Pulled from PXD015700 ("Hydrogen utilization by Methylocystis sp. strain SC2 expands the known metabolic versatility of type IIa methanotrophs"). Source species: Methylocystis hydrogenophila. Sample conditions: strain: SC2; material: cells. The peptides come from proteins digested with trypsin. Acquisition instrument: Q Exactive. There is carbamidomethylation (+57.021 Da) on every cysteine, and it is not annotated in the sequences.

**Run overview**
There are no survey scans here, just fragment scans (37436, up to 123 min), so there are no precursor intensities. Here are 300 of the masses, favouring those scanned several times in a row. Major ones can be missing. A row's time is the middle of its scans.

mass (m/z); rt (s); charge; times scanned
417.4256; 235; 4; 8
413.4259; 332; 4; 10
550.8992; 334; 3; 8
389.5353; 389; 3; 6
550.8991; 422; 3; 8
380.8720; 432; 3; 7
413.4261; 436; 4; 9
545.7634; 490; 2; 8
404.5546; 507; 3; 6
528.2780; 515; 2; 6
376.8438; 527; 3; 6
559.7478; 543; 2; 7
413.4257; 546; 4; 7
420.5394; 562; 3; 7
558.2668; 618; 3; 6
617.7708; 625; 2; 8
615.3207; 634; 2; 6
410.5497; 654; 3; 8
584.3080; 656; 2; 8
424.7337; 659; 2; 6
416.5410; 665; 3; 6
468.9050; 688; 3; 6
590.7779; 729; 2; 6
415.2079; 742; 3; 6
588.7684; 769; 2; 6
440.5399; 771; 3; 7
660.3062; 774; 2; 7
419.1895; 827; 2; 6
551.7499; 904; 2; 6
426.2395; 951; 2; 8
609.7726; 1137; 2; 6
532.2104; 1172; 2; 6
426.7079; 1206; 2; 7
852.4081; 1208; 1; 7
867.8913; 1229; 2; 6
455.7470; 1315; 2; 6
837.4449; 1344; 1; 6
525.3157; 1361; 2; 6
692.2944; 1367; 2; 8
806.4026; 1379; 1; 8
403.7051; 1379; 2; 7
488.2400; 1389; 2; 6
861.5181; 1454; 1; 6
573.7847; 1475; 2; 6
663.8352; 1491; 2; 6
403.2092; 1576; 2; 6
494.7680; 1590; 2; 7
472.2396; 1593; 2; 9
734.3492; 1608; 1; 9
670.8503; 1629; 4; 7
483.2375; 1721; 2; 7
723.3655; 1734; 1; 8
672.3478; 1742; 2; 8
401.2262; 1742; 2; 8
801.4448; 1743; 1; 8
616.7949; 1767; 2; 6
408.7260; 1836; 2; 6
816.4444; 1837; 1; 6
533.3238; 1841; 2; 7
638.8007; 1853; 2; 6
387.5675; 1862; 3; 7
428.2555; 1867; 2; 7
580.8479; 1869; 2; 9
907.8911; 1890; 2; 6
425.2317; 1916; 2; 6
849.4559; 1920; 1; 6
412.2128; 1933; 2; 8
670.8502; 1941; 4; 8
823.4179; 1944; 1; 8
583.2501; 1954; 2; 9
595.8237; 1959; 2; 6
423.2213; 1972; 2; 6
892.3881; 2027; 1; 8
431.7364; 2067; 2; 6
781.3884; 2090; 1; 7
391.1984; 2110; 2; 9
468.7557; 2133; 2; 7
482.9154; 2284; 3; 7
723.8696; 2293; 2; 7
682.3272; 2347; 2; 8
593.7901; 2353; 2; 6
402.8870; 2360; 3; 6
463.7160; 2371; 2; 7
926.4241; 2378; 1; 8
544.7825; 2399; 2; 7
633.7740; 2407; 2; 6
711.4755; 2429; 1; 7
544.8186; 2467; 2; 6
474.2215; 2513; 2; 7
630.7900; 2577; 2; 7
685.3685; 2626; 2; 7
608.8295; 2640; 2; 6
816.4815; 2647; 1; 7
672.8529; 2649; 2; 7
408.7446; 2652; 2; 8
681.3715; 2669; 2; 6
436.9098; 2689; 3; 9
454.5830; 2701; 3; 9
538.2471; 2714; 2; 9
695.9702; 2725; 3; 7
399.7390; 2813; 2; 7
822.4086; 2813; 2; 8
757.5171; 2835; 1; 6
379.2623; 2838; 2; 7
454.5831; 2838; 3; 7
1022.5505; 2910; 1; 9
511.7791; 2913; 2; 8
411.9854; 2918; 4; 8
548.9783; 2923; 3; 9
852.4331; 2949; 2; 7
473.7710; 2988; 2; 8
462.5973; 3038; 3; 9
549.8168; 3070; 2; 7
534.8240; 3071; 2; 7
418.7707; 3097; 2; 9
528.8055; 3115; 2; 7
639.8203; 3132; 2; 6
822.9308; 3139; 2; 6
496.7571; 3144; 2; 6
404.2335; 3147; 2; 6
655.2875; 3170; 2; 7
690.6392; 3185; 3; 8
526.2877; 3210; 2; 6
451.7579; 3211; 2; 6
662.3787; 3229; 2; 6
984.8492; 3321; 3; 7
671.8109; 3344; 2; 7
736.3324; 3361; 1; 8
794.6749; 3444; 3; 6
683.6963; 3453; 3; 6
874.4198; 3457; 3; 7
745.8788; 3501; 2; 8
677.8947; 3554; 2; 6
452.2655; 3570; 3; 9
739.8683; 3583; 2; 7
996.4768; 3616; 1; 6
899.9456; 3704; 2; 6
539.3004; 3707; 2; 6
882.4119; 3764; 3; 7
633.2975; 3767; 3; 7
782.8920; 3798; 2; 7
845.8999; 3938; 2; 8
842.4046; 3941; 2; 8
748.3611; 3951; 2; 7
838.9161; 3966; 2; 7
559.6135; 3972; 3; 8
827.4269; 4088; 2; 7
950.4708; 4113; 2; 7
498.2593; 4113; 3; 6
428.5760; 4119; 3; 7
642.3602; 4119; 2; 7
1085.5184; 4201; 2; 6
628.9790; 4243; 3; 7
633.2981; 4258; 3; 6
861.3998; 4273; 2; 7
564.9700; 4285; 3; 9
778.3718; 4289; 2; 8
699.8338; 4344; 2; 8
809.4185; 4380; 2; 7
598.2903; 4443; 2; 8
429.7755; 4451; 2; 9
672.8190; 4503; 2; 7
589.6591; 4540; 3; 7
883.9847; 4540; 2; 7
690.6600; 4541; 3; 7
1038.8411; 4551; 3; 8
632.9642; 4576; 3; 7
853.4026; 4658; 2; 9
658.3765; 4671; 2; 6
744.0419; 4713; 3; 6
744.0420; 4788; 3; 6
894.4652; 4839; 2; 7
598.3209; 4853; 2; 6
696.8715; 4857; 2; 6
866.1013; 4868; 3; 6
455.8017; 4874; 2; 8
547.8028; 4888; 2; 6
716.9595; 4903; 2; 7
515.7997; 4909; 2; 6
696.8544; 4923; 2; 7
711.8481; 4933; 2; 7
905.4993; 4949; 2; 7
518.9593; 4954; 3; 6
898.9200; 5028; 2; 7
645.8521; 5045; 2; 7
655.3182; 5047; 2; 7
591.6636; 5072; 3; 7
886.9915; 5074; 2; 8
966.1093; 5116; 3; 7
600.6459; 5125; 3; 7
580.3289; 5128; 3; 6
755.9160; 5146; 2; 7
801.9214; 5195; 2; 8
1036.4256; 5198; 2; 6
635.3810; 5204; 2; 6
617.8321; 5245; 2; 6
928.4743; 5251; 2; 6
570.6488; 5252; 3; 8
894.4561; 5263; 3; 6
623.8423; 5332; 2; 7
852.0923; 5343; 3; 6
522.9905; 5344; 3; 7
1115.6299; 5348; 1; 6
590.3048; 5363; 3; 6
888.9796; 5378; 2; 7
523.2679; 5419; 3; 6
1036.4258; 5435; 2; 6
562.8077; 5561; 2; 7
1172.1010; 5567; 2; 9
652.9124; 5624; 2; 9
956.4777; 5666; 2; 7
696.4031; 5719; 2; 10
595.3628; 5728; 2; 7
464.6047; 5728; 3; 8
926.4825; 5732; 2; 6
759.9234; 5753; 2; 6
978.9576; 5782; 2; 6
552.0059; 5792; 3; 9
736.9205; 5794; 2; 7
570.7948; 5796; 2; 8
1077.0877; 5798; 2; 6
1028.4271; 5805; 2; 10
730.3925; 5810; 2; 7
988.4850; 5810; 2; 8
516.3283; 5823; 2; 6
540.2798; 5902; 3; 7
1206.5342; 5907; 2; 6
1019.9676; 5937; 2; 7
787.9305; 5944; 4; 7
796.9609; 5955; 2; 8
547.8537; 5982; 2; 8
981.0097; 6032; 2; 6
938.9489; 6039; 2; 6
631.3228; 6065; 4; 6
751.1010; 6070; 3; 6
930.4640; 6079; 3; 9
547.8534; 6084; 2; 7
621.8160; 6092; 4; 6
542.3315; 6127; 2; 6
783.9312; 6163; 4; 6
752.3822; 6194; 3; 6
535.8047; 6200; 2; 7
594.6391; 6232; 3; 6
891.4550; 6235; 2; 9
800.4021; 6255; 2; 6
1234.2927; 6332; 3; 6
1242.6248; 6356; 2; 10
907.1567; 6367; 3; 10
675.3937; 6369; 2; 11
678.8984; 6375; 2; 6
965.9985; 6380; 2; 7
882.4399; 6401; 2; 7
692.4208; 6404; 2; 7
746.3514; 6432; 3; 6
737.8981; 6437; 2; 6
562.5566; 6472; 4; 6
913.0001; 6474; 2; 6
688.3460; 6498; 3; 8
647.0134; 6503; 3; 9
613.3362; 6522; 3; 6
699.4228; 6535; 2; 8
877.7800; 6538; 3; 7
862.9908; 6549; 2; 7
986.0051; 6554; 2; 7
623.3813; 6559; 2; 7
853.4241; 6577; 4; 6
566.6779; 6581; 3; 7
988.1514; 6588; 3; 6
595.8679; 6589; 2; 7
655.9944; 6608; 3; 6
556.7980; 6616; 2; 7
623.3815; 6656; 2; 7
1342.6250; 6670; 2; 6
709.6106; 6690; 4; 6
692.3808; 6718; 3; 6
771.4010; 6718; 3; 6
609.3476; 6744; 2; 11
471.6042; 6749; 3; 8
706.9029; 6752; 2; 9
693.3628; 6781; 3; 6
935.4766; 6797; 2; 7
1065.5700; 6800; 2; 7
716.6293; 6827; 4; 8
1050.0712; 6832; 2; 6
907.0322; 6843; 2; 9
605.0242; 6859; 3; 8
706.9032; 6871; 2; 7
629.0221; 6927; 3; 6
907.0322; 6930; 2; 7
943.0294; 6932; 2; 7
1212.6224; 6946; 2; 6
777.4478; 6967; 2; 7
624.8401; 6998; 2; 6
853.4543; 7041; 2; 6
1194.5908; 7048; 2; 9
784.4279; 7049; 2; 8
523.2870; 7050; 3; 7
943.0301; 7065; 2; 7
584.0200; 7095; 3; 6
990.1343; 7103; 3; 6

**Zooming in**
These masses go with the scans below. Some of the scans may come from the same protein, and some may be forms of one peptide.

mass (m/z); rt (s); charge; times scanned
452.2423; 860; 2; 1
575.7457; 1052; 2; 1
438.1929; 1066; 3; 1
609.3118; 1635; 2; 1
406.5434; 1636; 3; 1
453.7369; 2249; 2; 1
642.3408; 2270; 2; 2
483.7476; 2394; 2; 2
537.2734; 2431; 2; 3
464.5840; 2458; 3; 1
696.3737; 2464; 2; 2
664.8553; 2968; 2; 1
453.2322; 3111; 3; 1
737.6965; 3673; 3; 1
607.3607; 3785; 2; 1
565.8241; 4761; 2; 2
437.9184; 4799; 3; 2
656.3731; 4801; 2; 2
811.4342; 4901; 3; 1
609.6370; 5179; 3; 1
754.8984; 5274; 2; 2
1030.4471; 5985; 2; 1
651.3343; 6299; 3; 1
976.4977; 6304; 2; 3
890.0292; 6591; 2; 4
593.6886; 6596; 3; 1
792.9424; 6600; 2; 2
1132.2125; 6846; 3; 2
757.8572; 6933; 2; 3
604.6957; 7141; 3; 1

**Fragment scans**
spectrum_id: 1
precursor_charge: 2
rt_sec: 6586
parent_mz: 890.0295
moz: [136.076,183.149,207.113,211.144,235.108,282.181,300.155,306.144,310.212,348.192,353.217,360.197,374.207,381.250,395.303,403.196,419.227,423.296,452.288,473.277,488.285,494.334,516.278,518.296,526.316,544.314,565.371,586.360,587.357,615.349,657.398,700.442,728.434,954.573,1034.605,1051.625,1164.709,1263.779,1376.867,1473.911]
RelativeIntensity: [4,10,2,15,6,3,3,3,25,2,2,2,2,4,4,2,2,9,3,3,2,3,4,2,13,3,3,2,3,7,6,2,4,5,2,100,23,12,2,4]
Marked peaks:
y4: 360.20
y5 +L: 473.28
y6 +I: 586.36
y7 +A: 657.40
y10 +PTV: 954.57
y11 +P: 1051.63
y11++: 526.32
y12 +L: 1164.71
y13 +V: 1263.78
y14 +I: 1376.87
y15 +P: 1473.91
b2 +YA: 235.11
b3 +A: 306.14
b4 +P: 403.20
b5 +I: 516.28
b6 +V: 615.35
b7 +L: 728.43
y11-NH3: 1034.61
a2: 207.11
a5: 488.29
a6: 587.36
a7: 700.44
internal-PI-CO: 183.15
internal-PI: 211.14
internal-API: 282.18
internal-PIV: 310.21
internal-AAPI: 353.22
internal-APIV: 381.25
internal-PIVL: 423.30
Imm-Y: 136.08
Suggested sequence: YAAPIVLPPTVAILGAGR (prob. 99%)
Protein: Dihydrolipoamide acetyltransferase component of pyruvate dehydrogenase complex (EHO51_11150, A0A3G8M813, Methylocystis rosea)

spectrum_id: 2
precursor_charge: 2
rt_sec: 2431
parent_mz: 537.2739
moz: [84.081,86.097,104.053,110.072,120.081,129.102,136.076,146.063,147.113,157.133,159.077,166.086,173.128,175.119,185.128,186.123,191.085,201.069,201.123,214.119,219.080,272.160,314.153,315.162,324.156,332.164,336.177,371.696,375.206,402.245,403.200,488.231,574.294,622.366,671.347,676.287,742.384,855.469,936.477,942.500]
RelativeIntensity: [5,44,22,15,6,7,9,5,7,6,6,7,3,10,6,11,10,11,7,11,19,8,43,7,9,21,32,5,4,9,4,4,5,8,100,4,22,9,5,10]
Marked peaks:
y1 +R: 175.12
y3 +QV: 402.25
y5 +GD: 574.29
y6 +P: 671.35
y6++: 336.18
y7 +A: 742.38
y7++: 371.70
y8 +L: 855.47
y9 +S: 942.50
b2 +MS: 219.08
b3 +L: 332.16
b4 +A: 403.20
b2-H2O: 201.07
b3-H2O: 314.15
a2: 191.09
a4: 375.21
internal-LA-CO: 157.13
internal-SL-CO: 173.13
internal-LA: 185.13
internal-SL: 201.12
internal-SLA: 272.16
Imm-L/I: 86.10
Imm-M: 104.05
Suggested sequence: MSLAPGDQVR (prob. 99%)
Protein: DUF192 domain-containing protein (F7D13_00815, A0ABX6EMD3, Methylocystis rosea)

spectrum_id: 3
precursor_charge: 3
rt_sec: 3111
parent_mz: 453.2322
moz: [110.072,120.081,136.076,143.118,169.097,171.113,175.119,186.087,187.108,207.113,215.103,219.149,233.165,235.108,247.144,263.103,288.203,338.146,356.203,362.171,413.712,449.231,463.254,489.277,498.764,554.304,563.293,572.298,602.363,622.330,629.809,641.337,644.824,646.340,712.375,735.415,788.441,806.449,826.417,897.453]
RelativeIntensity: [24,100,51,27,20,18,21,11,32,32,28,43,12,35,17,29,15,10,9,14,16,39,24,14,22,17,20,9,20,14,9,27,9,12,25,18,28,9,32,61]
Marked peaks:
y1 +R: 175.12
y2 +L: 288.20
y4 +HE: 554.30
y5 +S: 641.34
y6 +A: 712.38
y7 +N: 826.42
y7++: 413.71
y8 +A: 897.45
y8++: 449.23
y9++ +V: 498.76
y10++ +F: 572.30
y11++ +D: 629.81
b2 +VD: 215.10
b3 +F: 362.17
y10-H2O++: 563.29
a2: 187.11
internal-VA-CO: 143.12
internal-VA: 171.11
internal-AN: 186.09
internal-FV-CO: 219.15
internal-DF-CO: 235.11
internal-FV: 247.14
internal-DF: 263.10
Imm-H: 110.07
Imm-F: 120.08
Suggested sequence: VDFVANASHELR (prob. 99%)
Protein: histidine kinase (EHO51_13835, A0A3G8M6T8, Methylocystis rosea)

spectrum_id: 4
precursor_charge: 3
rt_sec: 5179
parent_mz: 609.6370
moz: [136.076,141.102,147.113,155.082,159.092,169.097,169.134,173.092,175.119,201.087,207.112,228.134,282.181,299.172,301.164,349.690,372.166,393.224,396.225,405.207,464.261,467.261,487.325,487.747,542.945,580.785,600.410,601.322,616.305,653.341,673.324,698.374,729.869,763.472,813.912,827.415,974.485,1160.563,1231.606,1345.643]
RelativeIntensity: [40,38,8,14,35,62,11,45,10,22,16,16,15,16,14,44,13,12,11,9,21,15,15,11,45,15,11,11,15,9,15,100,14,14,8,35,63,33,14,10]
Marked peaks:
y1 +R: 175.12
y3 +FA: 393.22
y4 +A: 464.26
y5 +H: 601.32
y5++: 301.16
y6 +P: 698.37
y6++: 349.69
y7 +E: 827.42
y8 +F: 974.49
y8++: 487.75
y9 +W: 1160.56
y9++: 580.79
y10 +A: 1231.61
y10++: 616.31
y11 +N: 1345.64
y11++: 673.32
y12++ +L: 729.87
y14++ +PA: 813.91
y14+++: 542.95
b2 +AE: 201.09
y7-H2O++: 405.21
a2: 173.09
internal-PA-CO: 141.10
internal-PA: 169.10
internal-LN: 228.13
internal-PAL: 282.18
internal-ALN: 299.17
internal-NAW: 372.17
internal-PALN: 396.23
internal-PALNA: 467.26
internal-PALNAW: 653.34
Imm-W: 159.09
Suggested sequence: AEPALNAWFEPHAFAR (prob. 99%)
Protein: Dihydrolipoamide acetyltransferase component of pyruvate dehydrogenase complex (EHO51_11150, A0A3G8M813, Methylocystis rosea)

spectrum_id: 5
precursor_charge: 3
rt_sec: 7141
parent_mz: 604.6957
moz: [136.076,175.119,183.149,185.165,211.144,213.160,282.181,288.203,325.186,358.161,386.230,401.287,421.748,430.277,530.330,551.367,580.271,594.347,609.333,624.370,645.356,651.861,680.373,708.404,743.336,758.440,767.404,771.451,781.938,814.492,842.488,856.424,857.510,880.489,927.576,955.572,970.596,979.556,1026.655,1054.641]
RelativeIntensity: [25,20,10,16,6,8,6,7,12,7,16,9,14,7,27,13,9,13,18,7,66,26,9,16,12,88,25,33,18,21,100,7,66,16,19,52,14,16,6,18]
Marked peaks:
y1 +R: 175.12
y2 +I: 288.20
y3 +I: 401.29
y4 +E: 530.33
y5 +D: 645.36
y6 +L: 758.44
y7 +V: 857.51
y8 +I: 970.60
b5: 551.37
b7 +YG: 771.45
b7++: 386.23
b8 +A: 842.49
b8++: 421.75
b9 +I: 955.57
b10 +V: 1054.64
a8: 814.49
a9: 927.58
internal-PL-CO: 183.15
internal-IV-CO: 185.17
internal-PL: 211.14
internal-IV: 213.16
internal-LDE: 358.16
Imm-Y: 136.08
Suggested sequence: RPLLAYGAIVLDEIIR (prob. 99%)
Protein: exopolyphosphatase (ppx, A0ABX6EHZ0, Methylocystis rosea)

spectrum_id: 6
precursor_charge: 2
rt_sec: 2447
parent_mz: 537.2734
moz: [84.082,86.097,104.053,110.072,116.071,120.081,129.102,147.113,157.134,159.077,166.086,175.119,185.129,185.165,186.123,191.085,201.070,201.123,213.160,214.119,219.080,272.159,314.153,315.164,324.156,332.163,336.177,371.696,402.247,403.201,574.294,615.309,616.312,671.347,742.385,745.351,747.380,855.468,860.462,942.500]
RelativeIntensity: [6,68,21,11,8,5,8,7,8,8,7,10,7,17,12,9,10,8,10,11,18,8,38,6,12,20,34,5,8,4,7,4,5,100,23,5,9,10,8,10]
The same precursor as scan 2 and at about the same time. The peaks in common include scan 2's y3, y5, y6, y6++, y7, y7++, y8 and y9.
Marked peaks:
y1 +R: 175.12
y3 +QV: 402.25
y5 +GD: 574.29
y6 +P: 671.35
y6++: 336.18
y7 +A: 742.39
y7++: 371.70
y8 +L: 855.47
y9 +S: 942.50
b2 +MS: 219.08
b3 +L: 332.16
b4 +A: 403.20
b2-H2O: 201.07
b3-H2O: 314.15
a2: 191.09
internal-LA-CO: 157.13
internal-LA: 185.13
internal-SL: 201.12
internal-SLA: 272.16
Imm-L/I: 86.10
Imm-M: 104.05
Suggested sequence: MSLAPGDQVR (prob. 99%)
Protein: DUF192 domain-containing protein (F7D13_00815, A0ABX6EMD3, Methylocystis rosea)

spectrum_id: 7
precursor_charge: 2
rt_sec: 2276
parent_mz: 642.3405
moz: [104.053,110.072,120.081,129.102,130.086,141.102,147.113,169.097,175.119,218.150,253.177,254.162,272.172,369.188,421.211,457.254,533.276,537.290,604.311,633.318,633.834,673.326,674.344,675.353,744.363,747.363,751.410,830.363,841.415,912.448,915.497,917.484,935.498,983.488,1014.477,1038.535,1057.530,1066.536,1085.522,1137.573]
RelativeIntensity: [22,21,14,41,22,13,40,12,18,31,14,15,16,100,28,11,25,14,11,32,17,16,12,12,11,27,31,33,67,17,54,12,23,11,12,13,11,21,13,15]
Marked peaks:
y1 +K: 147.11
y2 +A: 218.15
y5 +PSM: 533.28
y6 +A: 604.31
y9 +PLT: 915.50
b2 +RP: 254.16
b3 +D: 369.19
b7: 751.41
b9 +PS: 935.50
b10 +M: 1066.54
b11 +A: 1137.57
y1-H2O: 129.10
y1-NH3: 130.09
b9-H2O: 917.48
a10: 1038.54
precursor-NH3++: 633.83
internal-AP-CO: 141.10
internal-AP: 169.10
Imm-M: 104.05
Suggested sequence: RPDPLTAPSMAK (prob. 99%)
Protein: Branched-chain-amino-acid aminotransferase (ilvE, A0A3G8M6S6, Methylocystis rosea)

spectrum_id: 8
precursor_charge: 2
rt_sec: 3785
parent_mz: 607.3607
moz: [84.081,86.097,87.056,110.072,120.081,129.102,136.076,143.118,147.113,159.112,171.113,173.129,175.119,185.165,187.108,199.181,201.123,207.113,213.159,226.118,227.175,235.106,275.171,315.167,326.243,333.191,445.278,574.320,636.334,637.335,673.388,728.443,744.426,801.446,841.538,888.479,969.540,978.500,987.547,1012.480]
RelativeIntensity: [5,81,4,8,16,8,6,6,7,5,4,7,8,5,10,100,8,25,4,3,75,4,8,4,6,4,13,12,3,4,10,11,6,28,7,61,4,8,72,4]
Marked peaks:
y1 +K: 147.11
y3 +GA: 275.17
y5 +GL: 445.28
y6 +E: 574.32
y7 +V: 673.39
y8 +A: 744.43
y9 +G: 801.45
y10 +S: 888.48
y11 +V: 987.55
b2 +LI: 227.18
b3 +V: 326.24
y1-H2O: 129.10
y2-NH3: 201.12
y11-H2O: 969.54
a2: 199.18
internal-AV-CO: 143.12
internal-VS-CO: 159.11
internal-AV: 171.11
internal-IV-CO: 185.17
internal-VS: 187.11
internal-IV: 213.16
internal-VSGA: 315.17
Imm-K-NH3: 84.08
Imm-L/I: 86.10
Suggested sequence: LIVSGAVEGLGAK (prob. 99%)
Protein: Acetate kinase (ackA, A0ABX6ED77, Methylocystis rosea)

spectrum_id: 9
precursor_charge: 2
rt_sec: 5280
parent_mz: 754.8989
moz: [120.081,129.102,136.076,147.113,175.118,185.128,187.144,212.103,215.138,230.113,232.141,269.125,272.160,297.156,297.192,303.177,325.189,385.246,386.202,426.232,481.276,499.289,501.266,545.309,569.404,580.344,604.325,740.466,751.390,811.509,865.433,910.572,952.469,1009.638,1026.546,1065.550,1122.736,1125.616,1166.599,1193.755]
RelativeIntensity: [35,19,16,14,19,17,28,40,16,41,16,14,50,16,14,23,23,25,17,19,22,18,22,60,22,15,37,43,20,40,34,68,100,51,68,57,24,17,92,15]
Marked peaks:
y1 +R: 175.12
y2 +G: 232.14
y3 +A: 303.18
y6 +GMI: 604.33
y7 +F: 751.39
y8 +N: 865.43
y9 +S: 952.47
y10 +L: 1065.55
y11 +T: 1166.60
b3 +GAT: 230.11
b3-H2O: 212.10
b4-H2O: 325.19
b5-H2O: 426.23
internal-IA: 185.13
internal-TI-CO: 187.14
internal-TI: 215.14
Imm-F: 120.08
Suggested sequence: GATITLSNFGMIAGR (prob. 99%)
Protein: Dihydrolipoamide acetyltransferase component of pyruvate dehydrogenase complex (EHO51_11150, A0A3G8M813, Methylocystis rosea)
Looks chimeric with: SALIVPIDLSPQEK (2+), giving y1 147.11, b3 272.16, b4 385.25, y4 501.27, y9 1026.55, y10 1125.62

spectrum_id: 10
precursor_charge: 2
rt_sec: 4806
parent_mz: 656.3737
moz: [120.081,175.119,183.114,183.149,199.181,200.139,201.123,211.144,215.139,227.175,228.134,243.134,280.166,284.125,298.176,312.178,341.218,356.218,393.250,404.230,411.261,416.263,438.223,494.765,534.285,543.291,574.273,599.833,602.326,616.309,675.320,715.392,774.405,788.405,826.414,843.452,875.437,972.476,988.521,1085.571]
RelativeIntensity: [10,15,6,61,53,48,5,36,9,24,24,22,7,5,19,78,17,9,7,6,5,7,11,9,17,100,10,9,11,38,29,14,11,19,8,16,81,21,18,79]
Marked peaks:
y1 +R: 175.12
y2 +H: 312.18
y4 +FD: 574.27
y5 +T: 675.32
y6 +L: 788.41
y7 +S: 875.44
y7++: 438.22
y8 +L: 988.52
y8++: 494.77
y9 +P: 1085.57
y9++: 543.29
y10++ +L: 599.83
b2 +IL: 227.18
y9-H2O++: 534.29
a2: 199.18
internal-LS-H2O: 183.11
internal-LP-CO: 183.15
internal-LS: 201.12
internal-LP: 211.14
internal-LT: 215.14
internal-PLS-H2O: 280.17
internal-PLS: 298.18
internal-LPLS: 411.26
Imm-F: 120.08
Suggested sequence: ILPLSLTFDHR (prob. 85%); IIPLSLTFDHR (prob. 15%)
Protein: Dihydrolipoamide acetyltransferase component of pyruvate dehydrogenase complex (EHO51_11150, A0A3G8M813, Methylocystis rosea)

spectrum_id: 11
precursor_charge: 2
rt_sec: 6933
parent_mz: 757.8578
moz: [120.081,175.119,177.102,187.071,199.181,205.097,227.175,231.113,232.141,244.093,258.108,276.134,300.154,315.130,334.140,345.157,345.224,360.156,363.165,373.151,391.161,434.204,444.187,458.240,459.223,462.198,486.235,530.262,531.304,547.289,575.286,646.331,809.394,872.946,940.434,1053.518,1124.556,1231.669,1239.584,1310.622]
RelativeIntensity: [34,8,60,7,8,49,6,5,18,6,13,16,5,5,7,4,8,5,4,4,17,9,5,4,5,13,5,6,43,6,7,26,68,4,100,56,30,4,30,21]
Marked peaks:
y1 +R: 175.12
y2 +G: 232.14
y3 +L: 345.22
y4 +W: 531.30
y5 +D: 646.33
y6 +Y: 809.39
y7 +M: 940.43
y8 +L: 1053.52
y9 +A: 1124.56
y10 +D: 1239.58
y11 +A: 1310.62
b2 +GF: 205.10
b3 +A: 276.13
b4 +D: 391.16
b5 +A: 462.20
b6 +L: 575.29
b4-H2O: 373.15
b5-H2O: 444.19
a2: 177.10
a4: 363.17
a5: 434.20
a6: 547.29
internal-AD: 187.07
internal-ADA: 258.11
internal-DAL: 300.15
internal-FAD: 334.14
Imm-F: 120.08
Suggested sequence: GFADALMYDWLGR (prob. 99%)
Protein: Branched-chain-amino-acid aminotransferase (ilvE, A0A3G8M6S6, Methylocystis rosea)

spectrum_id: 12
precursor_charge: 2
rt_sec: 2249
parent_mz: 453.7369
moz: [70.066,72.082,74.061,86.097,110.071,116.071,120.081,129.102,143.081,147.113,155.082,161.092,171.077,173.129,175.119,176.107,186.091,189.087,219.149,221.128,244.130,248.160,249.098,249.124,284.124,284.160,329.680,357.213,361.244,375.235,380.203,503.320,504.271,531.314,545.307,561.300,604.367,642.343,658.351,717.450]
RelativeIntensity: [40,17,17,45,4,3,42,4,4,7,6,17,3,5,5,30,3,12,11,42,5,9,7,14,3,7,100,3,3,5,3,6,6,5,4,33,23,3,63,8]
Marked peaks:
y1 +R: 175.12
y3 +LS: 375.24
y5 +GE: 561.30
y6 +P: 658.35
y6++: 329.68
y7++ +T: 380.20
b2 +FT: 249.12
y4-NH3++: 244.13
a2: 221.13
internal-PG: 155.08
internal-PGE: 284.12
Imm-P: 70.07
Imm-T: 74.06
Imm-L/I: 86.10
Imm-F: 120.08
Suggested sequence: FTPGELSR (prob. 99%)
Protein: Branched-chain-amino-acid aminotransferase (ilvE, A0A3G8M6S6, Methylocystis rosea)
Looks chimeric with: TSLTAAITK (2+), giving y1 147.11, b2 189.09, y2 248.16, y3 361.24, y5 503.32, y6 604.37, y7 717.45

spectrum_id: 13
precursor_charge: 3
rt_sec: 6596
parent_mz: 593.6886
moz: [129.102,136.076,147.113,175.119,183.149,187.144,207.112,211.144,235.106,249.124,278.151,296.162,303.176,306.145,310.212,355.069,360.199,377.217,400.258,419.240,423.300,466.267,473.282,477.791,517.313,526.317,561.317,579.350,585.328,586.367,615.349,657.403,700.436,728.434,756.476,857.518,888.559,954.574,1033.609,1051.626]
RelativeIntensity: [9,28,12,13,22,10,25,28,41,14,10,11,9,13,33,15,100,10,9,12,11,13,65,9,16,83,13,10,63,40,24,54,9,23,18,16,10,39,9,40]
Same neutral mass as scan 1, in a different charge state and at about the same time. Recurring here: scan 1's b7, y4, y5, y6, y7, y10, y11 and y11++.
Marked peaks:
y1 +R: 175.12
y3 +AG: 303.18
y4 +G: 360.20
y5 +L: 473.28
y6 +I: 586.37
y7 +A: 657.40
y8 +V: 756.48
y9 +T: 857.52
y10 +P: 954.57
y10++: 477.79
y11 +P: 1051.63
y11++: 526.32
b2 +YA: 235.11
b3 +A: 306.15
b6 +PIV: 615.35
b7 +L: 728.43
y11-H2O: 1033.61
y11-H2O++: 517.31
a2: 207.11
a3: 278.15
a7: 700.44
internal-PI-CO: 183.15
internal-PI: 211.14
internal-PPT: 296.16
internal-PIV: 310.21
internal-PPTVA: 466.27
internal-PPTVAI: 579.35
Imm-Y: 136.08
Suggested sequence: YAAPIVLPPTVAILGAGR (prob. 99%)
Protein: Dihydrolipoamide acetyltransferase component of pyruvate dehydrogenase complex (EHO51_11150, A0A3G8M813, Methylocystis rosea)

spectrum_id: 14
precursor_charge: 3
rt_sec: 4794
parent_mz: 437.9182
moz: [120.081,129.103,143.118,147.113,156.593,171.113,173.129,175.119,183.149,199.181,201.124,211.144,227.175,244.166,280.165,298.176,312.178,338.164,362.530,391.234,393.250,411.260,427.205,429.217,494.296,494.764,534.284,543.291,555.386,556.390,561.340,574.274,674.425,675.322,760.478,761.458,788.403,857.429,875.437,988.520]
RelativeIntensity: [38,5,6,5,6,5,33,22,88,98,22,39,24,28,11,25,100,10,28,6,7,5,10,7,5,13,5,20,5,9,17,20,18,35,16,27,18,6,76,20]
Same neutral mass as scan 10, at another charge and at about the same time. The peaks in common include that scan's y2, y4, y5, y6, y7, y8, y8++ and y9++.
Marked peaks:
y1 +R: 175.12
y2 +H: 312.18
y2++: 156.59
y3 +D: 427.21
y4 +F: 574.27
y5 +T: 675.32
y5++: 338.16
y6 +L: 788.40
y7 +S: 875.44
y8 +L: 988.52
y8++: 494.76
y9++ +P: 543.29
y9+++: 362.53
b2 +IL: 227.18
y7-H2O: 857.43
y7-H2O++: 429.22
y9-H2O++: 534.28
a2: 199.18
internal-LP-CO: 183.15
internal-LP: 211.14
internal-PLS-H2O: 280.17
internal-PLS: 298.18
internal-LPLS: 411.26
Imm-F: 120.08
Suggested sequence: ILPLSLTFDHR (prob. 85%); IIPLSLTFDHR (prob. 15%)
Protein: Dihydrolipoamide acetyltransferase component of pyruvate dehydrogenase complex (EHO51_11150, A0A3G8M813, Methylocystis rosea)
Looks chimeric with: LSLGLFPK (2+), giving y1 147.11, b2 201.12, y2 244.17, y3 391.23, y5 561.34, y6 674.43, y7 761.46

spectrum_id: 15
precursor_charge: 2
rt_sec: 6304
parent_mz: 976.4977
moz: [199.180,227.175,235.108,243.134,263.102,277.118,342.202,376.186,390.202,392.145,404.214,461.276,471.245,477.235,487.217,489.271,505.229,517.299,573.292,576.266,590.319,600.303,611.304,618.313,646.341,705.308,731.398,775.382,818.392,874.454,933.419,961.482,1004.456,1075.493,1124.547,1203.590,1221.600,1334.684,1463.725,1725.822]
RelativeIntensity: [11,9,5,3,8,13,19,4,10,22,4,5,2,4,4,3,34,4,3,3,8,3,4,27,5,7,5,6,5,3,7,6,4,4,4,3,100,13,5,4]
Marked peaks:
y4: 404.21
y5 +I: 517.30
y6 +E: 646.34
y7 +E: 775.38
y8 +V: 874.45
y9 +S: 961.48
y10 +Y: 1124.55
y11 +P: 1221.60
y11++: 611.30
y12 +I: 1334.68
y13 +E: 1463.73
y15 +DF: 1725.82
b2 +IL: 227.18
b3 +D: 342.20
b4 +F: 489.27
b5 +E: 618.31
b6 +I: 731.40
y11-H2O: 1203.59
b5-H2O: 600.30
a2: 199.18
a4: 461.28
a5: 590.32
internal-DF-CO: 235.11
internal-EI: 243.13
internal-DF: 263.10
internal-FE: 277.12
internal-LDF: 376.19
internal-FEI: 390.20
internal-DFE: 392.15
internal-VEEI: 471.25
internal-LDFE: 505.23
internal-PYSVE: 576.27
internal-PYSVEE: 705.31
Suggested sequence: ILDFEIPYSVEEIDAAK (prob. 99%)
Protein: Branched-chain-amino-acid aminotransferase (ilvE, A0A3G8M6S6, Methylocystis rosea)

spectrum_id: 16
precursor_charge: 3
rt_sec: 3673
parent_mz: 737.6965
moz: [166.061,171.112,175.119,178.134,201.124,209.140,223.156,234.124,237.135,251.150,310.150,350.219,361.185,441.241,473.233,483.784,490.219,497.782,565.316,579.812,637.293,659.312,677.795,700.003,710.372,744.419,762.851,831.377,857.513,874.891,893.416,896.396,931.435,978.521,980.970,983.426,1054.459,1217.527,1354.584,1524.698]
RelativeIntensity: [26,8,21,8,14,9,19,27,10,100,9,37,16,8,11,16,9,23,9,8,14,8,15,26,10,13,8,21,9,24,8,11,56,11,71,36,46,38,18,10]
Marked peaks:
y1 +R: 175.12
y3 +GE: 361.19
y5 +FE: 637.29
y7 +CV: 896.40
y8 +S: 983.43
y9 +A: 1054.46
y10 +Y: 1217.53
y11 +H: 1354.58
y11++: 677.80
y13 +GL: 1524.70
y13++: 762.85
y14++ +H: 831.38
y15++ +S: 874.89
y16++ +L: 931.44
y17++ +V: 980.97
y18+++ +H: 700.00
b2 +LH: 251.15
b3 +V: 350.22
b7: 744.42
b9++ +LH: 497.78
a2: 223.16
internal-GL: 171.11
internal-LS: 201.12
internal-HV-CO: 209.14
internal-HV: 237.14
Suggested sequence: LHVLSHGLHYASCVFEGER (prob. 99%)
Protein: Branched-chain-amino-acid aminotransferase (ilvE, A0A3G8M6S6, Methylocystis rosea)

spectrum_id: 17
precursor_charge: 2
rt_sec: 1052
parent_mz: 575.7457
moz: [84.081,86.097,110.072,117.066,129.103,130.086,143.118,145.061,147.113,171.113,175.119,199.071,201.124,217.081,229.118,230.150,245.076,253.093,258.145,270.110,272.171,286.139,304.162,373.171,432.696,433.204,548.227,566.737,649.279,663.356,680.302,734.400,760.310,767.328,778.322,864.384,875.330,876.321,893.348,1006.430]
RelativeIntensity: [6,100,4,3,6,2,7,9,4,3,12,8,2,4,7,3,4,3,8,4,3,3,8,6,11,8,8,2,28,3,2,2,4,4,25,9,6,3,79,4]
Marked peaks:
y1 +R: 175.12
y2 +E: 304.16
y3 +E: 433.20
y4 +D: 548.23
y5 +T: 649.28
y6 +E: 778.32
y7 +D: 893.35
y8 +I: 1006.43
b2 +SG: 145.06
b3 +I: 258.15
b4 +D: 373.17
y6-H2O: 760.31
y7-H2O: 875.33
y7-NH3: 876.32
a2: 117.07
a3: 230.15
precursor-H2O++: 566.74
internal-GI-CO: 143.12
internal-GI: 171.11
internal-TD-H2O: 199.07
internal-ID-CO: 201.12
internal-TD: 217.08
internal-ID: 229.12
internal-DE: 245.08
internal-GID: 286.14
Imm-L/I: 86.10
Suggested sequence: SGIDETDEER (prob. 99%)
Protein: exopolyphosphatase (ppx, A0ABX6EHZ0, Methylocystis rosea)

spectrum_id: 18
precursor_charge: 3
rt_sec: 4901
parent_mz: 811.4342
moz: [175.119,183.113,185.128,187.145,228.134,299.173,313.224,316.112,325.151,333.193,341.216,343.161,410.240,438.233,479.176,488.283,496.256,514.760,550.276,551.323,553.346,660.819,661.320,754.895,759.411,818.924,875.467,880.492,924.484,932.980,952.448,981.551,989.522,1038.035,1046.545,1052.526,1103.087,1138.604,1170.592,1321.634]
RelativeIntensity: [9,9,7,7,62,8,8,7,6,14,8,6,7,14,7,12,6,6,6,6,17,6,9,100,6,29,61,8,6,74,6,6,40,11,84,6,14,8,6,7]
Marked peaks:
y1 +R: 175.12
y4 +ELA: 488.28
y6 +RD: 759.41
y9++ +PGD: 514.76
y10++ +A: 550.28
y14++: 754.90
y15++ +Q: 818.92
y16++ +L: 875.47
y17++ +D: 932.98
y18++ +L: 989.52
y19++ +N: 1046.55
y20++ +I: 1103.09
y21++ +A: 1138.60
b3 +GVA: 228.13
b4 +I: 341.22
y19-NH3++: 1038.04
b5-NH3: 438.23
b6-NH3: 551.32
a4: 313.22
internal-AI: 185.13
internal-AIN: 299.17
internal-NLD: 343.16
internal-PNVV: 410.24
Suggested sequence: GVAINLDLQPNVVAPGDRDELAR (prob. 99%)
Protein: histidine kinase (EHO51_13835, A0A3G8M6T8, Methylocystis rosea)

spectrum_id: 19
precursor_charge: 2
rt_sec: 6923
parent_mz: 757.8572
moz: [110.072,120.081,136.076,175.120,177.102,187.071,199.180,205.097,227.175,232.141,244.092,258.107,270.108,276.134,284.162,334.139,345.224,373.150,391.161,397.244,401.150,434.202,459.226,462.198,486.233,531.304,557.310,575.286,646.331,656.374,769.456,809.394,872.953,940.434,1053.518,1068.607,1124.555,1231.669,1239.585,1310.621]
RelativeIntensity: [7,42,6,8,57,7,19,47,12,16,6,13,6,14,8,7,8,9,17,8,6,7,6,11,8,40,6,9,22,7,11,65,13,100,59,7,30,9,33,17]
Same precursor as scan 11 and at about the same time. Recurring here: that scan's y4, y5, y6, y7, y8, y9, y10 and y11.
Marked peaks:
y1 +R: 175.12
y2 +G: 232.14
y3 +L: 345.22
y4 +W: 531.30
y5 +D: 646.33
y6 +Y: 809.39
y7 +M: 940.43
y8 +L: 1053.52
y9 +A: 1124.56
y10 +D: 1239.59
y11 +A: 1310.62
b2 +GF: 205.10
b3 +A: 276.13
b4 +D: 391.16
b5 +A: 462.20
b6 +L: 575.29
b4-H2O: 373.15
a2: 177.10
a5: 434.20
internal-AD: 187.07
internal-ADA: 258.11
internal-FAD: 334.14
Imm-F: 120.08
Imm-Y: 136.08
Suggested sequence: GFADALMYDWLGR (prob. 99%)
Protein: Branched-chain-amino-acid aminotransferase (ilvE, A0A3G8M6S6, Methylocystis rosea)

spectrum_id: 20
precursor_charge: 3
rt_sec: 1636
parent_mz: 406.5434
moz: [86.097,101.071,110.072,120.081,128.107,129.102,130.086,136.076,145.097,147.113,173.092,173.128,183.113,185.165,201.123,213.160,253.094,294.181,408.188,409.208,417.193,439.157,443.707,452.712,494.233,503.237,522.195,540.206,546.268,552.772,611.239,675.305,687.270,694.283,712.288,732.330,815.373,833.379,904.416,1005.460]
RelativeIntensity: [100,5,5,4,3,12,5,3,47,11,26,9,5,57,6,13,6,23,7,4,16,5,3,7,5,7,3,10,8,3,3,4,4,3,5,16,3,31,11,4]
Marked peaks:
y1 +K: 147.11
y2 +F: 294.18
y3 +D: 409.21
y4 +H: 546.27
y5 +E: 675.31
y6 +G: 732.33
y7 +T: 833.38
y7++: 417.19
y8 +A: 904.42
y8++: 452.71
y9 +T: 1005.46
y9++: 503.24
y10++ +V: 552.77
b2 +IV: 213.16
y1-H2O: 129.10
y1-NH3: 130.09
y7-H2O: 815.37
y7-H2O++: 408.19
y8-H2O++: 443.71
y9-H2O++: 494.23
a2: 185.17
internal-TA-CO: 145.10
internal-TA: 173.09
internal-VT-CO: 173.13
internal-VT-H2O: 183.11
internal-VT: 201.12
internal-HD: 253.09
internal-GEHD: 439.16
Imm-L/I: 86.10
Imm-H: 110.07
Imm-F: 120.08
Suggested sequence: IVTATGEHDFK (prob. 99%)
Protein: DUF192 domain-containing protein (F7D13_00815, A0ABX6EMD3, Methylocystis rosea)

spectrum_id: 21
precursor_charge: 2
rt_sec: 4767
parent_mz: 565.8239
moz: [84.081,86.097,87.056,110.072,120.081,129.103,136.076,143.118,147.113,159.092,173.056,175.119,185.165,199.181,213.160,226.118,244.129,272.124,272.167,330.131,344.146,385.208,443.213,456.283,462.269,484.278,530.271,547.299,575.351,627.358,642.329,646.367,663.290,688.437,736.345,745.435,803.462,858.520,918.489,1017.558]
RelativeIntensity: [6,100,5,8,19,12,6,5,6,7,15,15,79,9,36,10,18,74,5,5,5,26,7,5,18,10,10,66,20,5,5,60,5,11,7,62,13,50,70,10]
Marked peaks:
y1 +R: 175.12
y4 +SLS: 462.27
y5 +L: 575.35
y6 +L: 688.44
y7 +D: 803.46
y8 +D: 918.49
y9 +V: 1017.56
b2 +LV: 213.16
b4 +DD: 443.21
a2: 185.17
internal-VDD: 330.13
internal-DDL: 344.15
Imm-L/I: 86.10
Suggested sequence: LVDDLLSLSR (prob. 99%)
Protein: histidine kinase (EHO51_13835, A0A3G8M6T8, Methylocystis rosea)

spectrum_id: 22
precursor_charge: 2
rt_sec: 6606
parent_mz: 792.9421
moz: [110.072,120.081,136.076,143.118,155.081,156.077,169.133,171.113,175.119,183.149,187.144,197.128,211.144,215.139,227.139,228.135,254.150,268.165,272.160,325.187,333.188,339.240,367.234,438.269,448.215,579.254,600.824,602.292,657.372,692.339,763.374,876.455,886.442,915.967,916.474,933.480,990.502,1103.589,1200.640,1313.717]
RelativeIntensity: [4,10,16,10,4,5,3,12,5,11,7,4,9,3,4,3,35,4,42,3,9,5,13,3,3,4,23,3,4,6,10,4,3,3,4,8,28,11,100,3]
Marked peaks:
y1 +R: 175.12
y3 +AS: 333.19
y4 +D: 448.22
y5 +M: 579.25
y6 +L: 692.34
y7 +A: 763.37
y8 +L: 876.46
y9 +G: 933.48
y10 +G: 990.50
y11 +L: 1103.59
y12 +P: 1200.64
y12++: 600.82
y13 +L: 1313.72
y13++: 657.37
b2 +GI: 171.11
b3 +T: 272.16
b3-H2O: 254.15
b4-H2O: 367.23
a2: 143.12
internal-LP-CO: 183.15
internal-IT-CO: 187.14
internal-IT-H2O: 197.13
internal-LP: 211.14
internal-IT: 215.14
internal-LGG: 228.14
internal-PLG: 268.17
internal-PLGG: 325.19
internal-PLGGL: 438.27
Suggested sequence: GITLPLGGLALMDASR (prob. 99%)
Protein: exopolyphosphatase (ppx, A0ABX6EHZ0, Methylocystis rosea)

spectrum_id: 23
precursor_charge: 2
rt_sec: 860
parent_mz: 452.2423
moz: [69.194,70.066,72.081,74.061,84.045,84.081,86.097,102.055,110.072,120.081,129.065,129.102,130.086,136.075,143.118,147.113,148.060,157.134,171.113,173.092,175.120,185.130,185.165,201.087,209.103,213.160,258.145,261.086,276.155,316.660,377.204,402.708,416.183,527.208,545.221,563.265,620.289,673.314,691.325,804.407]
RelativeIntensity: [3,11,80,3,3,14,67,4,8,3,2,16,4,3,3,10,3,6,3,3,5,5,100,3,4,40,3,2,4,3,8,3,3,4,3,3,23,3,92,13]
Marked peaks:
y1 +K: 147.11
y2 +E: 276.16
y3 +T: 377.20
y5 +GE: 563.27
y6 +G: 620.29
y7 +A: 691.33
y8 +L: 804.41
y8++: 402.71
b2 +VL: 213.16
y1-H2O: 129.10
y1-NH3: 130.09
y2-H2O: 258.15
y7-H2O: 673.31
a2: 185.17
internal-AG: 129.07
internal-LA-CO: 157.13
internal-LA: 185.13
Imm-V: 72.08
Imm-T: 74.06
Imm-E-H2O: 84.05
Imm-K-NH3: 84.08
Imm-L/I: 86.10
Imm-E: 102.06
Suggested sequence: VLAGGETEK (prob. 99%)
Protein: histidine kinase (EHO51_13835, A0A3G8M6T8, Methylocystis rosea)

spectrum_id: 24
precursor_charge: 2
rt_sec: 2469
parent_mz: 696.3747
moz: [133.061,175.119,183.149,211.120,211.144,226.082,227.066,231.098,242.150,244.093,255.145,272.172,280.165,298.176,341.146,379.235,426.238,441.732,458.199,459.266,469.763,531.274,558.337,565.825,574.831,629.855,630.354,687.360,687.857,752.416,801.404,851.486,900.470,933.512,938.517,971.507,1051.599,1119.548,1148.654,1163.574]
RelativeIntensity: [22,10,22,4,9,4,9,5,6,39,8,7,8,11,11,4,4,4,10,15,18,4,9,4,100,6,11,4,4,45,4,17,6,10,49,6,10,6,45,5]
Marked peaks:
y1 +R: 175.12
y5: 459.27
y6 +V: 558.34
y8 +GH: 752.42
y9 +V: 851.49
y10 +S: 938.52
y10++: 469.76
y11 +I: 1051.60
y12 +P: 1148.65
y12++: 574.83
b2 +DQ: 244.09
b3 +P: 341.15
y12-H2O++: 565.83
y13-H2O++: 629.86
b2-H2O: 226.08
b2-NH3: 227.07
precursor-NH3++: 687.86
internal-PI-CO: 183.15
internal-PI: 211.14
internal-PIS-H2O: 280.17
internal-PIS: 298.18
internal-QPIS: 426.24
Suggested sequence: DQPISVGHVGGAVR (prob. 99%)
Protein: Dihydrolipoamide acetyltransferase component of pyruvate dehydrogenase complex (EHO51_11150, A0A3G8M813, Methylocystis rosea)

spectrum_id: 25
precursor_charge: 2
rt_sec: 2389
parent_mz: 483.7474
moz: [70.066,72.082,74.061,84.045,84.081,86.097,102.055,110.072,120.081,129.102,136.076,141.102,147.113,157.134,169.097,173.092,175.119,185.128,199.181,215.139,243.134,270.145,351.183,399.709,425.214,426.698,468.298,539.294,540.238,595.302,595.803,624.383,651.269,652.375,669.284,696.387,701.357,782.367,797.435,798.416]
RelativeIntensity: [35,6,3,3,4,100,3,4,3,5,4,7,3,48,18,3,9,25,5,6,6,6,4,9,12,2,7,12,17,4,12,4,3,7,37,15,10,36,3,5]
Marked peaks:
y1 +R: 175.12
y3 +YS: 425.21
y4 +D: 540.24
y5 +E: 669.28
y6 +I: 782.37
b2 +AL: 185.13
y5-H2O: 651.27
a2: 157.13
internal-IE-CO: 215.14
internal-IE: 243.13
Imm-E-H2O: 84.05
Imm-L/I: 86.10
Imm-E: 102.06
Imm-Y: 136.08
Suggested sequence: ALIEDYSR (prob. 99%)
Protein: Branched-chain-amino-acid aminotransferase (ilvE, A0A3G8M6S6, Methylocystis rosea)

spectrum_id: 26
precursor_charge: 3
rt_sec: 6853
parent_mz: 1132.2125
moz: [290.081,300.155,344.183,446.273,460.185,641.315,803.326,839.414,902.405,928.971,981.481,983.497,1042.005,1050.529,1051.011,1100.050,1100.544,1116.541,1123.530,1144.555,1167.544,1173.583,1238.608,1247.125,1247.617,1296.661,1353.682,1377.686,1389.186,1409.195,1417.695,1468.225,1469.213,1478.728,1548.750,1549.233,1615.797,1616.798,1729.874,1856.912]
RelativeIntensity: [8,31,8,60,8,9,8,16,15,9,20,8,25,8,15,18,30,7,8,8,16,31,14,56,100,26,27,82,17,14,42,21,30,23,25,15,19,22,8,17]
Marked peaks:
y4: 446.27
y8: 981.48
y10 +AD: 1167.54
y12 +PI: 1377.69
y13 +T: 1478.73
y14 +H: 1615.80
y17 +GAL: 1856.91
y17++: 928.97
y19++ +QD: 1050.53
y20++ +V: 1100.05
y21++ +F: 1173.58
y22++ +F: 1247.13
y23++ +V: 1296.66
y24++ +N: 1353.68
y25++ +A: 1389.19
y27++ +TG: 1468.23
b3 +VAE: 300.16
b4 +C: 460.19
b8: 803.33
b9 +V: 902.41
b26++: 1417.70
y19-NH3++: 1042.01
y22-NH3++: 1238.61
y26-NH3++: 1409.20
internal-EC: 290.08
y20++ iso1: 1100.54
y22++ iso1: 1247.62
y14 iso1: 1616.80
Suggested sequence: VAECTGANVFFVQDGALHTPIADCFLDGITR (prob. 99%)
Protein: Branched-chain-amino-acid aminotransferase (ilvE, A0A3G8M6S6, Methylocystis rosea)

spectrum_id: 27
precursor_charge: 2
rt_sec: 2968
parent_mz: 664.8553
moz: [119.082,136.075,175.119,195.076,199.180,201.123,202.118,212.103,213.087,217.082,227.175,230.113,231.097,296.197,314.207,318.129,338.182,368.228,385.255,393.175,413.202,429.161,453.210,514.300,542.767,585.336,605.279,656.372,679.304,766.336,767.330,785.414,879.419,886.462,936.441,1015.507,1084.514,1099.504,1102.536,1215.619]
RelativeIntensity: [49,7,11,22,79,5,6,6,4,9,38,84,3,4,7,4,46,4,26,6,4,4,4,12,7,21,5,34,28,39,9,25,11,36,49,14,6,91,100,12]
Marked peaks:
y1 +R: 175.12
y3 +PL: 385.26
y4 +E: 514.30
y5 +A: 585.34
y6 +A: 656.37
y7 +E: 785.41
y8 +T: 886.46
y9 +E: 1015.51
y10 +S: 1102.54
y11 +L: 1215.62
b2 +IL: 227.18
b3 +S: 314.21
y3-NH3: 368.23
y10-H2O++: 542.77
b3-H2O: 296.20
a2: 199.18
internal-LS: 201.12
internal-ET-H2O: 213.09
internal-SE: 217.08
internal-ET: 231.10
internal-SET: 318.13
Suggested sequence: ILSETEAAEPLR (prob. 99%)
Protein: Dihydrolipoamide acetyltransferase component of pyruvate dehydrogenase complex (EHO51_11150, A0A3G8M813, Methylocystis rosea)
Looks chimeric with: TQYGLSPEDYR (2+), giving b2 230.11, y2 338.18, b3 393.18, y3 453.21, y5 679.30, y6 766.34, y7 879.42, y8 936.44, y9 1099.50

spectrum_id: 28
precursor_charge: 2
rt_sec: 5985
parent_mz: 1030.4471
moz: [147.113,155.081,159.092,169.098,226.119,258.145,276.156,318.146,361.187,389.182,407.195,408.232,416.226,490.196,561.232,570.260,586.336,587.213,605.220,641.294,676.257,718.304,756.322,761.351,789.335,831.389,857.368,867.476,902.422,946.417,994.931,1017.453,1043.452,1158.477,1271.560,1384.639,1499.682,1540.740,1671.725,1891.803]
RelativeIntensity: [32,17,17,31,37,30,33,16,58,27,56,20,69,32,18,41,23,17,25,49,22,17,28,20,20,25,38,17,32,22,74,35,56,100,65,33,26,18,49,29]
Marked peaks:
y1 +K: 147.11
y2 +E: 276.16
y3 +M: 407.20
y4 +Y: 570.26
y5 +A: 641.29
y6 +D: 756.32
y7 +T: 857.37
y8 +W: 1043.45
y9 +D: 1158.48
y10 +I: 1271.56
y11 +L: 1384.64
y12 +D: 1499.68
y14 +GD: 1671.73
y16 +GY: 1891.80
y17++ +P: 994.93
b2 +AP: 169.10
b3 +G: 226.12
b4 +Y: 389.18
b6 +GD: 561.23
b7 +D: 676.26
b8 +L: 789.34
b9 +I: 902.42
b10 +D: 1017.45
y2-H2O: 258.15
a4: 361.19
a8: 761.35
internal-PG: 155.08
internal-PGY: 318.15
internal-PGYGD: 490.20
internal-PGYGDD: 605.22
Imm-W: 159.09
Suggested sequence: APGYGDDLIDWTDAYMEK (prob. 99%)
Protein: exopolyphosphatase (ppx, A0ABX6EHZ0, Methylocystis rosea)

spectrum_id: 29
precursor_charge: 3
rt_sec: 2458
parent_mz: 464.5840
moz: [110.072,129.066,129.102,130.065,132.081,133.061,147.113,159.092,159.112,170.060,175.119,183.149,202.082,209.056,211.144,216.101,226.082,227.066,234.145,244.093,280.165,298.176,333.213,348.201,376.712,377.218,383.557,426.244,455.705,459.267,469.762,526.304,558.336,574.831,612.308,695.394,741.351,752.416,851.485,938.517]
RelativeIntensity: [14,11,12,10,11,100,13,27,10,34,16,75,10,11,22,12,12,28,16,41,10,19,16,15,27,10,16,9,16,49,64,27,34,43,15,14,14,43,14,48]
Same neutral mass as scan 24, in a different charge state and at about the same time. Recurring here: that scan's y1, y5, y6, y8, y9, y10, y10++ and y12++.
Marked peaks:
y1 +R: 175.12
y5: 459.27
y6 +V: 558.34
y7 +H: 695.39
y7++: 348.20
y8 +G: 752.42
y8++: 376.71
y9 +V: 851.49
y9++: 426.24
y10 +S: 938.52
y10++: 469.76
y11++ +I: 526.30
y12++ +P: 574.83
y12+++: 383.56
b2 +DQ: 244.09
b2-H2O: 226.08
b2-NH3: 227.07
a2: 216.10
internal-GA: 129.07
internal-PI-CO: 183.15
internal-PI: 211.14
internal-PIS-H2O: 280.17
internal-PIS: 298.18
Imm-H: 110.07
Suggested sequence: DQPISVGHVGGAVR (prob. 99%)
Protein: Dihydrolipoamide acetyltransferase component of pyruvate dehydrogenase complex (EHO51_11150, A0A3G8M813, Methylocystis rosea)

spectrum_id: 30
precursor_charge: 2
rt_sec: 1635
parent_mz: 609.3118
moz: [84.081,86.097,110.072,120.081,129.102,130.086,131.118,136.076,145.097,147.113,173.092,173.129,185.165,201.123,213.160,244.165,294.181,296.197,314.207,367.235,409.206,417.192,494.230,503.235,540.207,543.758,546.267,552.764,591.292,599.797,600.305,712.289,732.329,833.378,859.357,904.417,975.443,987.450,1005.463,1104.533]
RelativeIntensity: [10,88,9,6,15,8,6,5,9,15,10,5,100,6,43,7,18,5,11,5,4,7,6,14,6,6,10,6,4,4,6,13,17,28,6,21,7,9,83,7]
Same neutral mass as scan 20, in a different charge state and at about the same time. The peaks in common include scan 20's y4, y6, y7, y7++, y8, y9, y9++ and y10++.
Marked peaks:
y1 +K: 147.11
y2 +F: 294.18
y3 +D: 409.21
y4 +H: 546.27
y6 +GE: 732.33
y7 +T: 833.38
y7++: 417.19
y8 +A: 904.42
y9 +T: 1005.46
y9++: 503.24
y10 +V: 1104.53
y10++: 552.76
b2 +IV: 213.16
b3 +T: 314.21
y1-H2O: 129.10
y1-NH3: 130.09
y9-H2O: 987.45
y9-H2O++: 494.23
b3-H2O: 296.20
b4-H2O: 367.24
a2: 185.17
precursor-H2O++: 600.31
internal-TA-CO: 145.10
internal-TA: 173.09
internal-VT-CO: 173.13
internal-VT: 201.12
Imm-K-NH3: 84.08
Imm-L/I: 86.10
Imm-H: 110.07
Imm-F: 120.08
Suggested sequence: IVTATGEHDFK (prob. 99%)
Protein: DUF192 domain-containing protein (F7D13_00815, A0ABX6EMD3, Methylocystis rosea)

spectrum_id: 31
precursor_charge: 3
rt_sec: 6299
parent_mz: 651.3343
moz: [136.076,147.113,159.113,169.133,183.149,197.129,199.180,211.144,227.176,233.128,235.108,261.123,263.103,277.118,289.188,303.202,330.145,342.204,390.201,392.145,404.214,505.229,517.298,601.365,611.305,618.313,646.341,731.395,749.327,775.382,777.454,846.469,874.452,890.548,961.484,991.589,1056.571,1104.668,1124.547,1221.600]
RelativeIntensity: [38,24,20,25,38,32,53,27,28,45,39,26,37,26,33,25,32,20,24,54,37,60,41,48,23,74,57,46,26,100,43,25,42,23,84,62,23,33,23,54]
The same neutral mass as scan 15, in a different charge state and at about the same time. The peaks in common include that scan's y5, y6, y7, y8, y9, y10, y11 and y11++.
Marked peaks:
y1 +K: 147.11
y3 +AA: 289.19
y4 +D: 404.21
y5 +I: 517.30
y6 +E: 646.34
y7 +E: 775.38
y8 +V: 874.45
y9 +S: 961.48
y10 +Y: 1124.55
y11 +P: 1221.60
y11++: 611.31
b2 +IL: 227.18
b3 +D: 342.20
b5 +FE: 618.31
b6 +I: 731.40
a2: 199.18
internal-IP-CO: 183.15
internal-IP: 211.14
internal-PY-CO: 233.13
internal-DF-CO: 235.11
internal-PY: 261.12
internal-DF: 263.10
internal-FE: 277.12
internal-FEI: 390.20
internal-DFE: 392.15
internal-LDFE: 505.23
Imm-Y: 136.08
Suggested sequence: ILDFEIPYSVEEIDAAK (prob. 99%)
Protein: Branched-chain-amino-acid aminotransferase (ilvE, A0A3G8M6S6, Methylocystis rosea)

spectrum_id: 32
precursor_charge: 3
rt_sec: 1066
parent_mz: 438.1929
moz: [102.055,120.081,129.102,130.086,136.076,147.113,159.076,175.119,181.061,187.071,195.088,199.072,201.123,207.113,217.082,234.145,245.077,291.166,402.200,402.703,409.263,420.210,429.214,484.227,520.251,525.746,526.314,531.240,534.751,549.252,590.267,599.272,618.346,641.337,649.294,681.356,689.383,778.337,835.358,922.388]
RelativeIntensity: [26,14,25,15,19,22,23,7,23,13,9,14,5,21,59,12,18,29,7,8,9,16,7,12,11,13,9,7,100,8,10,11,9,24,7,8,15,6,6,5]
Marked peaks: no assignments
Suggested sequence: unidentified

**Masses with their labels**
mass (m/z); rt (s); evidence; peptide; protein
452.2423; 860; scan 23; VLAGGETEK; histidine kinase (A0A3G8M6T8)
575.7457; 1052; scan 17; SGIDETDEER; ppx
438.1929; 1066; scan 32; unlabelled; -
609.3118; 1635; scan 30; IVTATGEHDFK; DUF192 domain-containing protein (A0ABX6EMD3)
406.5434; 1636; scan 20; IVTATGEHDFK; DUF192 domain-containing protein (A0ABX6EMD3)
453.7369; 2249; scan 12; FTPGELSR; ilvE
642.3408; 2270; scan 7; RPDPLTAPSMAK; ilvE
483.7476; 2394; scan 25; ALIEDYSR; ilvE
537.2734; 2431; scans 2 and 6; MSLAPGDQVR; DUF192 domain-containing protein (A0ABX6EMD3)
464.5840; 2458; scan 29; DQPISVGHVGGAVR; Dihydrolipoamide acetyltransferase component of pyruvate dehydrogenase complex (A0A3G8M813)
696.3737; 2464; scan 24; DQPISVGHVGGAVR; Dihydrolipoamide acetyltransferase component of pyruvate dehydrogenase complex (A0A3G8M813)
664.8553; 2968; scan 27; ILSETEAAEPLR; Dihydrolipoamide acetyltransferase component of pyruvate dehydrogenase complex (A0A3G8M813)
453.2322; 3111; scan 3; VDFVANASHELR; histidine kinase (A0A3G8M6T8)
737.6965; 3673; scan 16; LHVLSHGLHYASCVFEGER; ilvE
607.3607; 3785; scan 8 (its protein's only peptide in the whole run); LIVSGAVEGLGAK; ackA (rests on one peptide)
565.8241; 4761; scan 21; LVDDLLSLSR; histidine kinase (A0A3G8M6T8)
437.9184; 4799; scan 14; ILPLSLTFDHR; Dihydrolipoamide acetyltransferase component of pyruvate dehydrogenase complex (A0A3G8M813)
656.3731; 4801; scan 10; ILPLSLTFDHR; Dihydrolipoamide acetyltransferase component of pyruvate dehydrogenase complex (A0A3G8M813)
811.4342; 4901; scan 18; GVAINLDLQPNVVAPGDRDELAR; histidine kinase (A0A3G8M6T8)
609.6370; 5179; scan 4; AEPALNAWFEPHAFAR; Dihydrolipoamide acetyltransferase component of pyruvate dehydrogenase complex (A0A3G8M813)
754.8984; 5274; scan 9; GATITLSNFGMIAGR; Dihydrolipoamide acetyltransferase component of pyruvate dehydrogenase complex (A0A3G8M813)
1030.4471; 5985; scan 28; APGYGDDLIDWTDAYMEK; ppx
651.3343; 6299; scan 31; ILDFEIPYSVEEIDAAK; ilvE
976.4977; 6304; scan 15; ILDFEIPYSVEEIDAAK; ilvE
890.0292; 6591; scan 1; YAAPIVLPPTVAILGAGR; Dihydrolipoamide acetyltransferase component of pyruvate dehydrogenase complex (A0A3G8M813)
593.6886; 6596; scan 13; YAAPIVLPPTVAILGAGR; Dihydrolipoamide acetyltransferase component of pyruvate dehydrogenase complex (A0A3G8M813)
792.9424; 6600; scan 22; GITLPLGGLALMDASR; ppx
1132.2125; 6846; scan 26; VAECTGANVFFVQDGALHTPIADCFLDGITR; ilvE
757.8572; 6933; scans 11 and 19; GFADALMYDWLGR; ilvE
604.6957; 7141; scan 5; RPLLAYGAIVLDEIIR; ppx

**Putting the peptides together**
- Scans 1, 4, 9, 10, 13, 14, 24, 27 and 29: 6 peptides of Dihydrolipoamide acetyltransferase component of pyruvate dehydrogenase complex (EHO51_11150, A0A3G8M813, Methylocystis rosea). These scans cover residues 98-111, 150-161, 212-227, 285-317 and 334-344 of its 366 residues.
- Scans 2, 6, 20 and 30: 2 peptides of DUF192 domain-containing protein (F7D13_00815, A0ABX6EMD3, Methylocystis rosea). These scans cover residues 24-34 and 127-136 of its 142 residues.
- Scans 3, 18, 21 and 23: 4 peptides of histidine kinase (EHO51_13835, A0A3G8M6T8, Methylocystis rosea). These scans cover residues 82-90, 137-148, 189-198 and 232-254 of its 365 residues.
- Scans 5, 17, 22 and 28: 4 peptides of exopolyphosphatase (ppx, A0ABX6EHZ0, Methylocystis rosea). These scans cover residues 168-183, 272-287 and 334-361 of its 508 residues.
- Scans 7, 11, 12, 15, 16, 19, 25, 26 and 31: 7 peptides of Branched-chain-amino-acid aminotransferase (ilvE, A0A3G8M6S6, Methylocystis rosea). These scans cover residues 27-45, 67-83, 148-159, 178-221 and 271-286 of its 296 residues.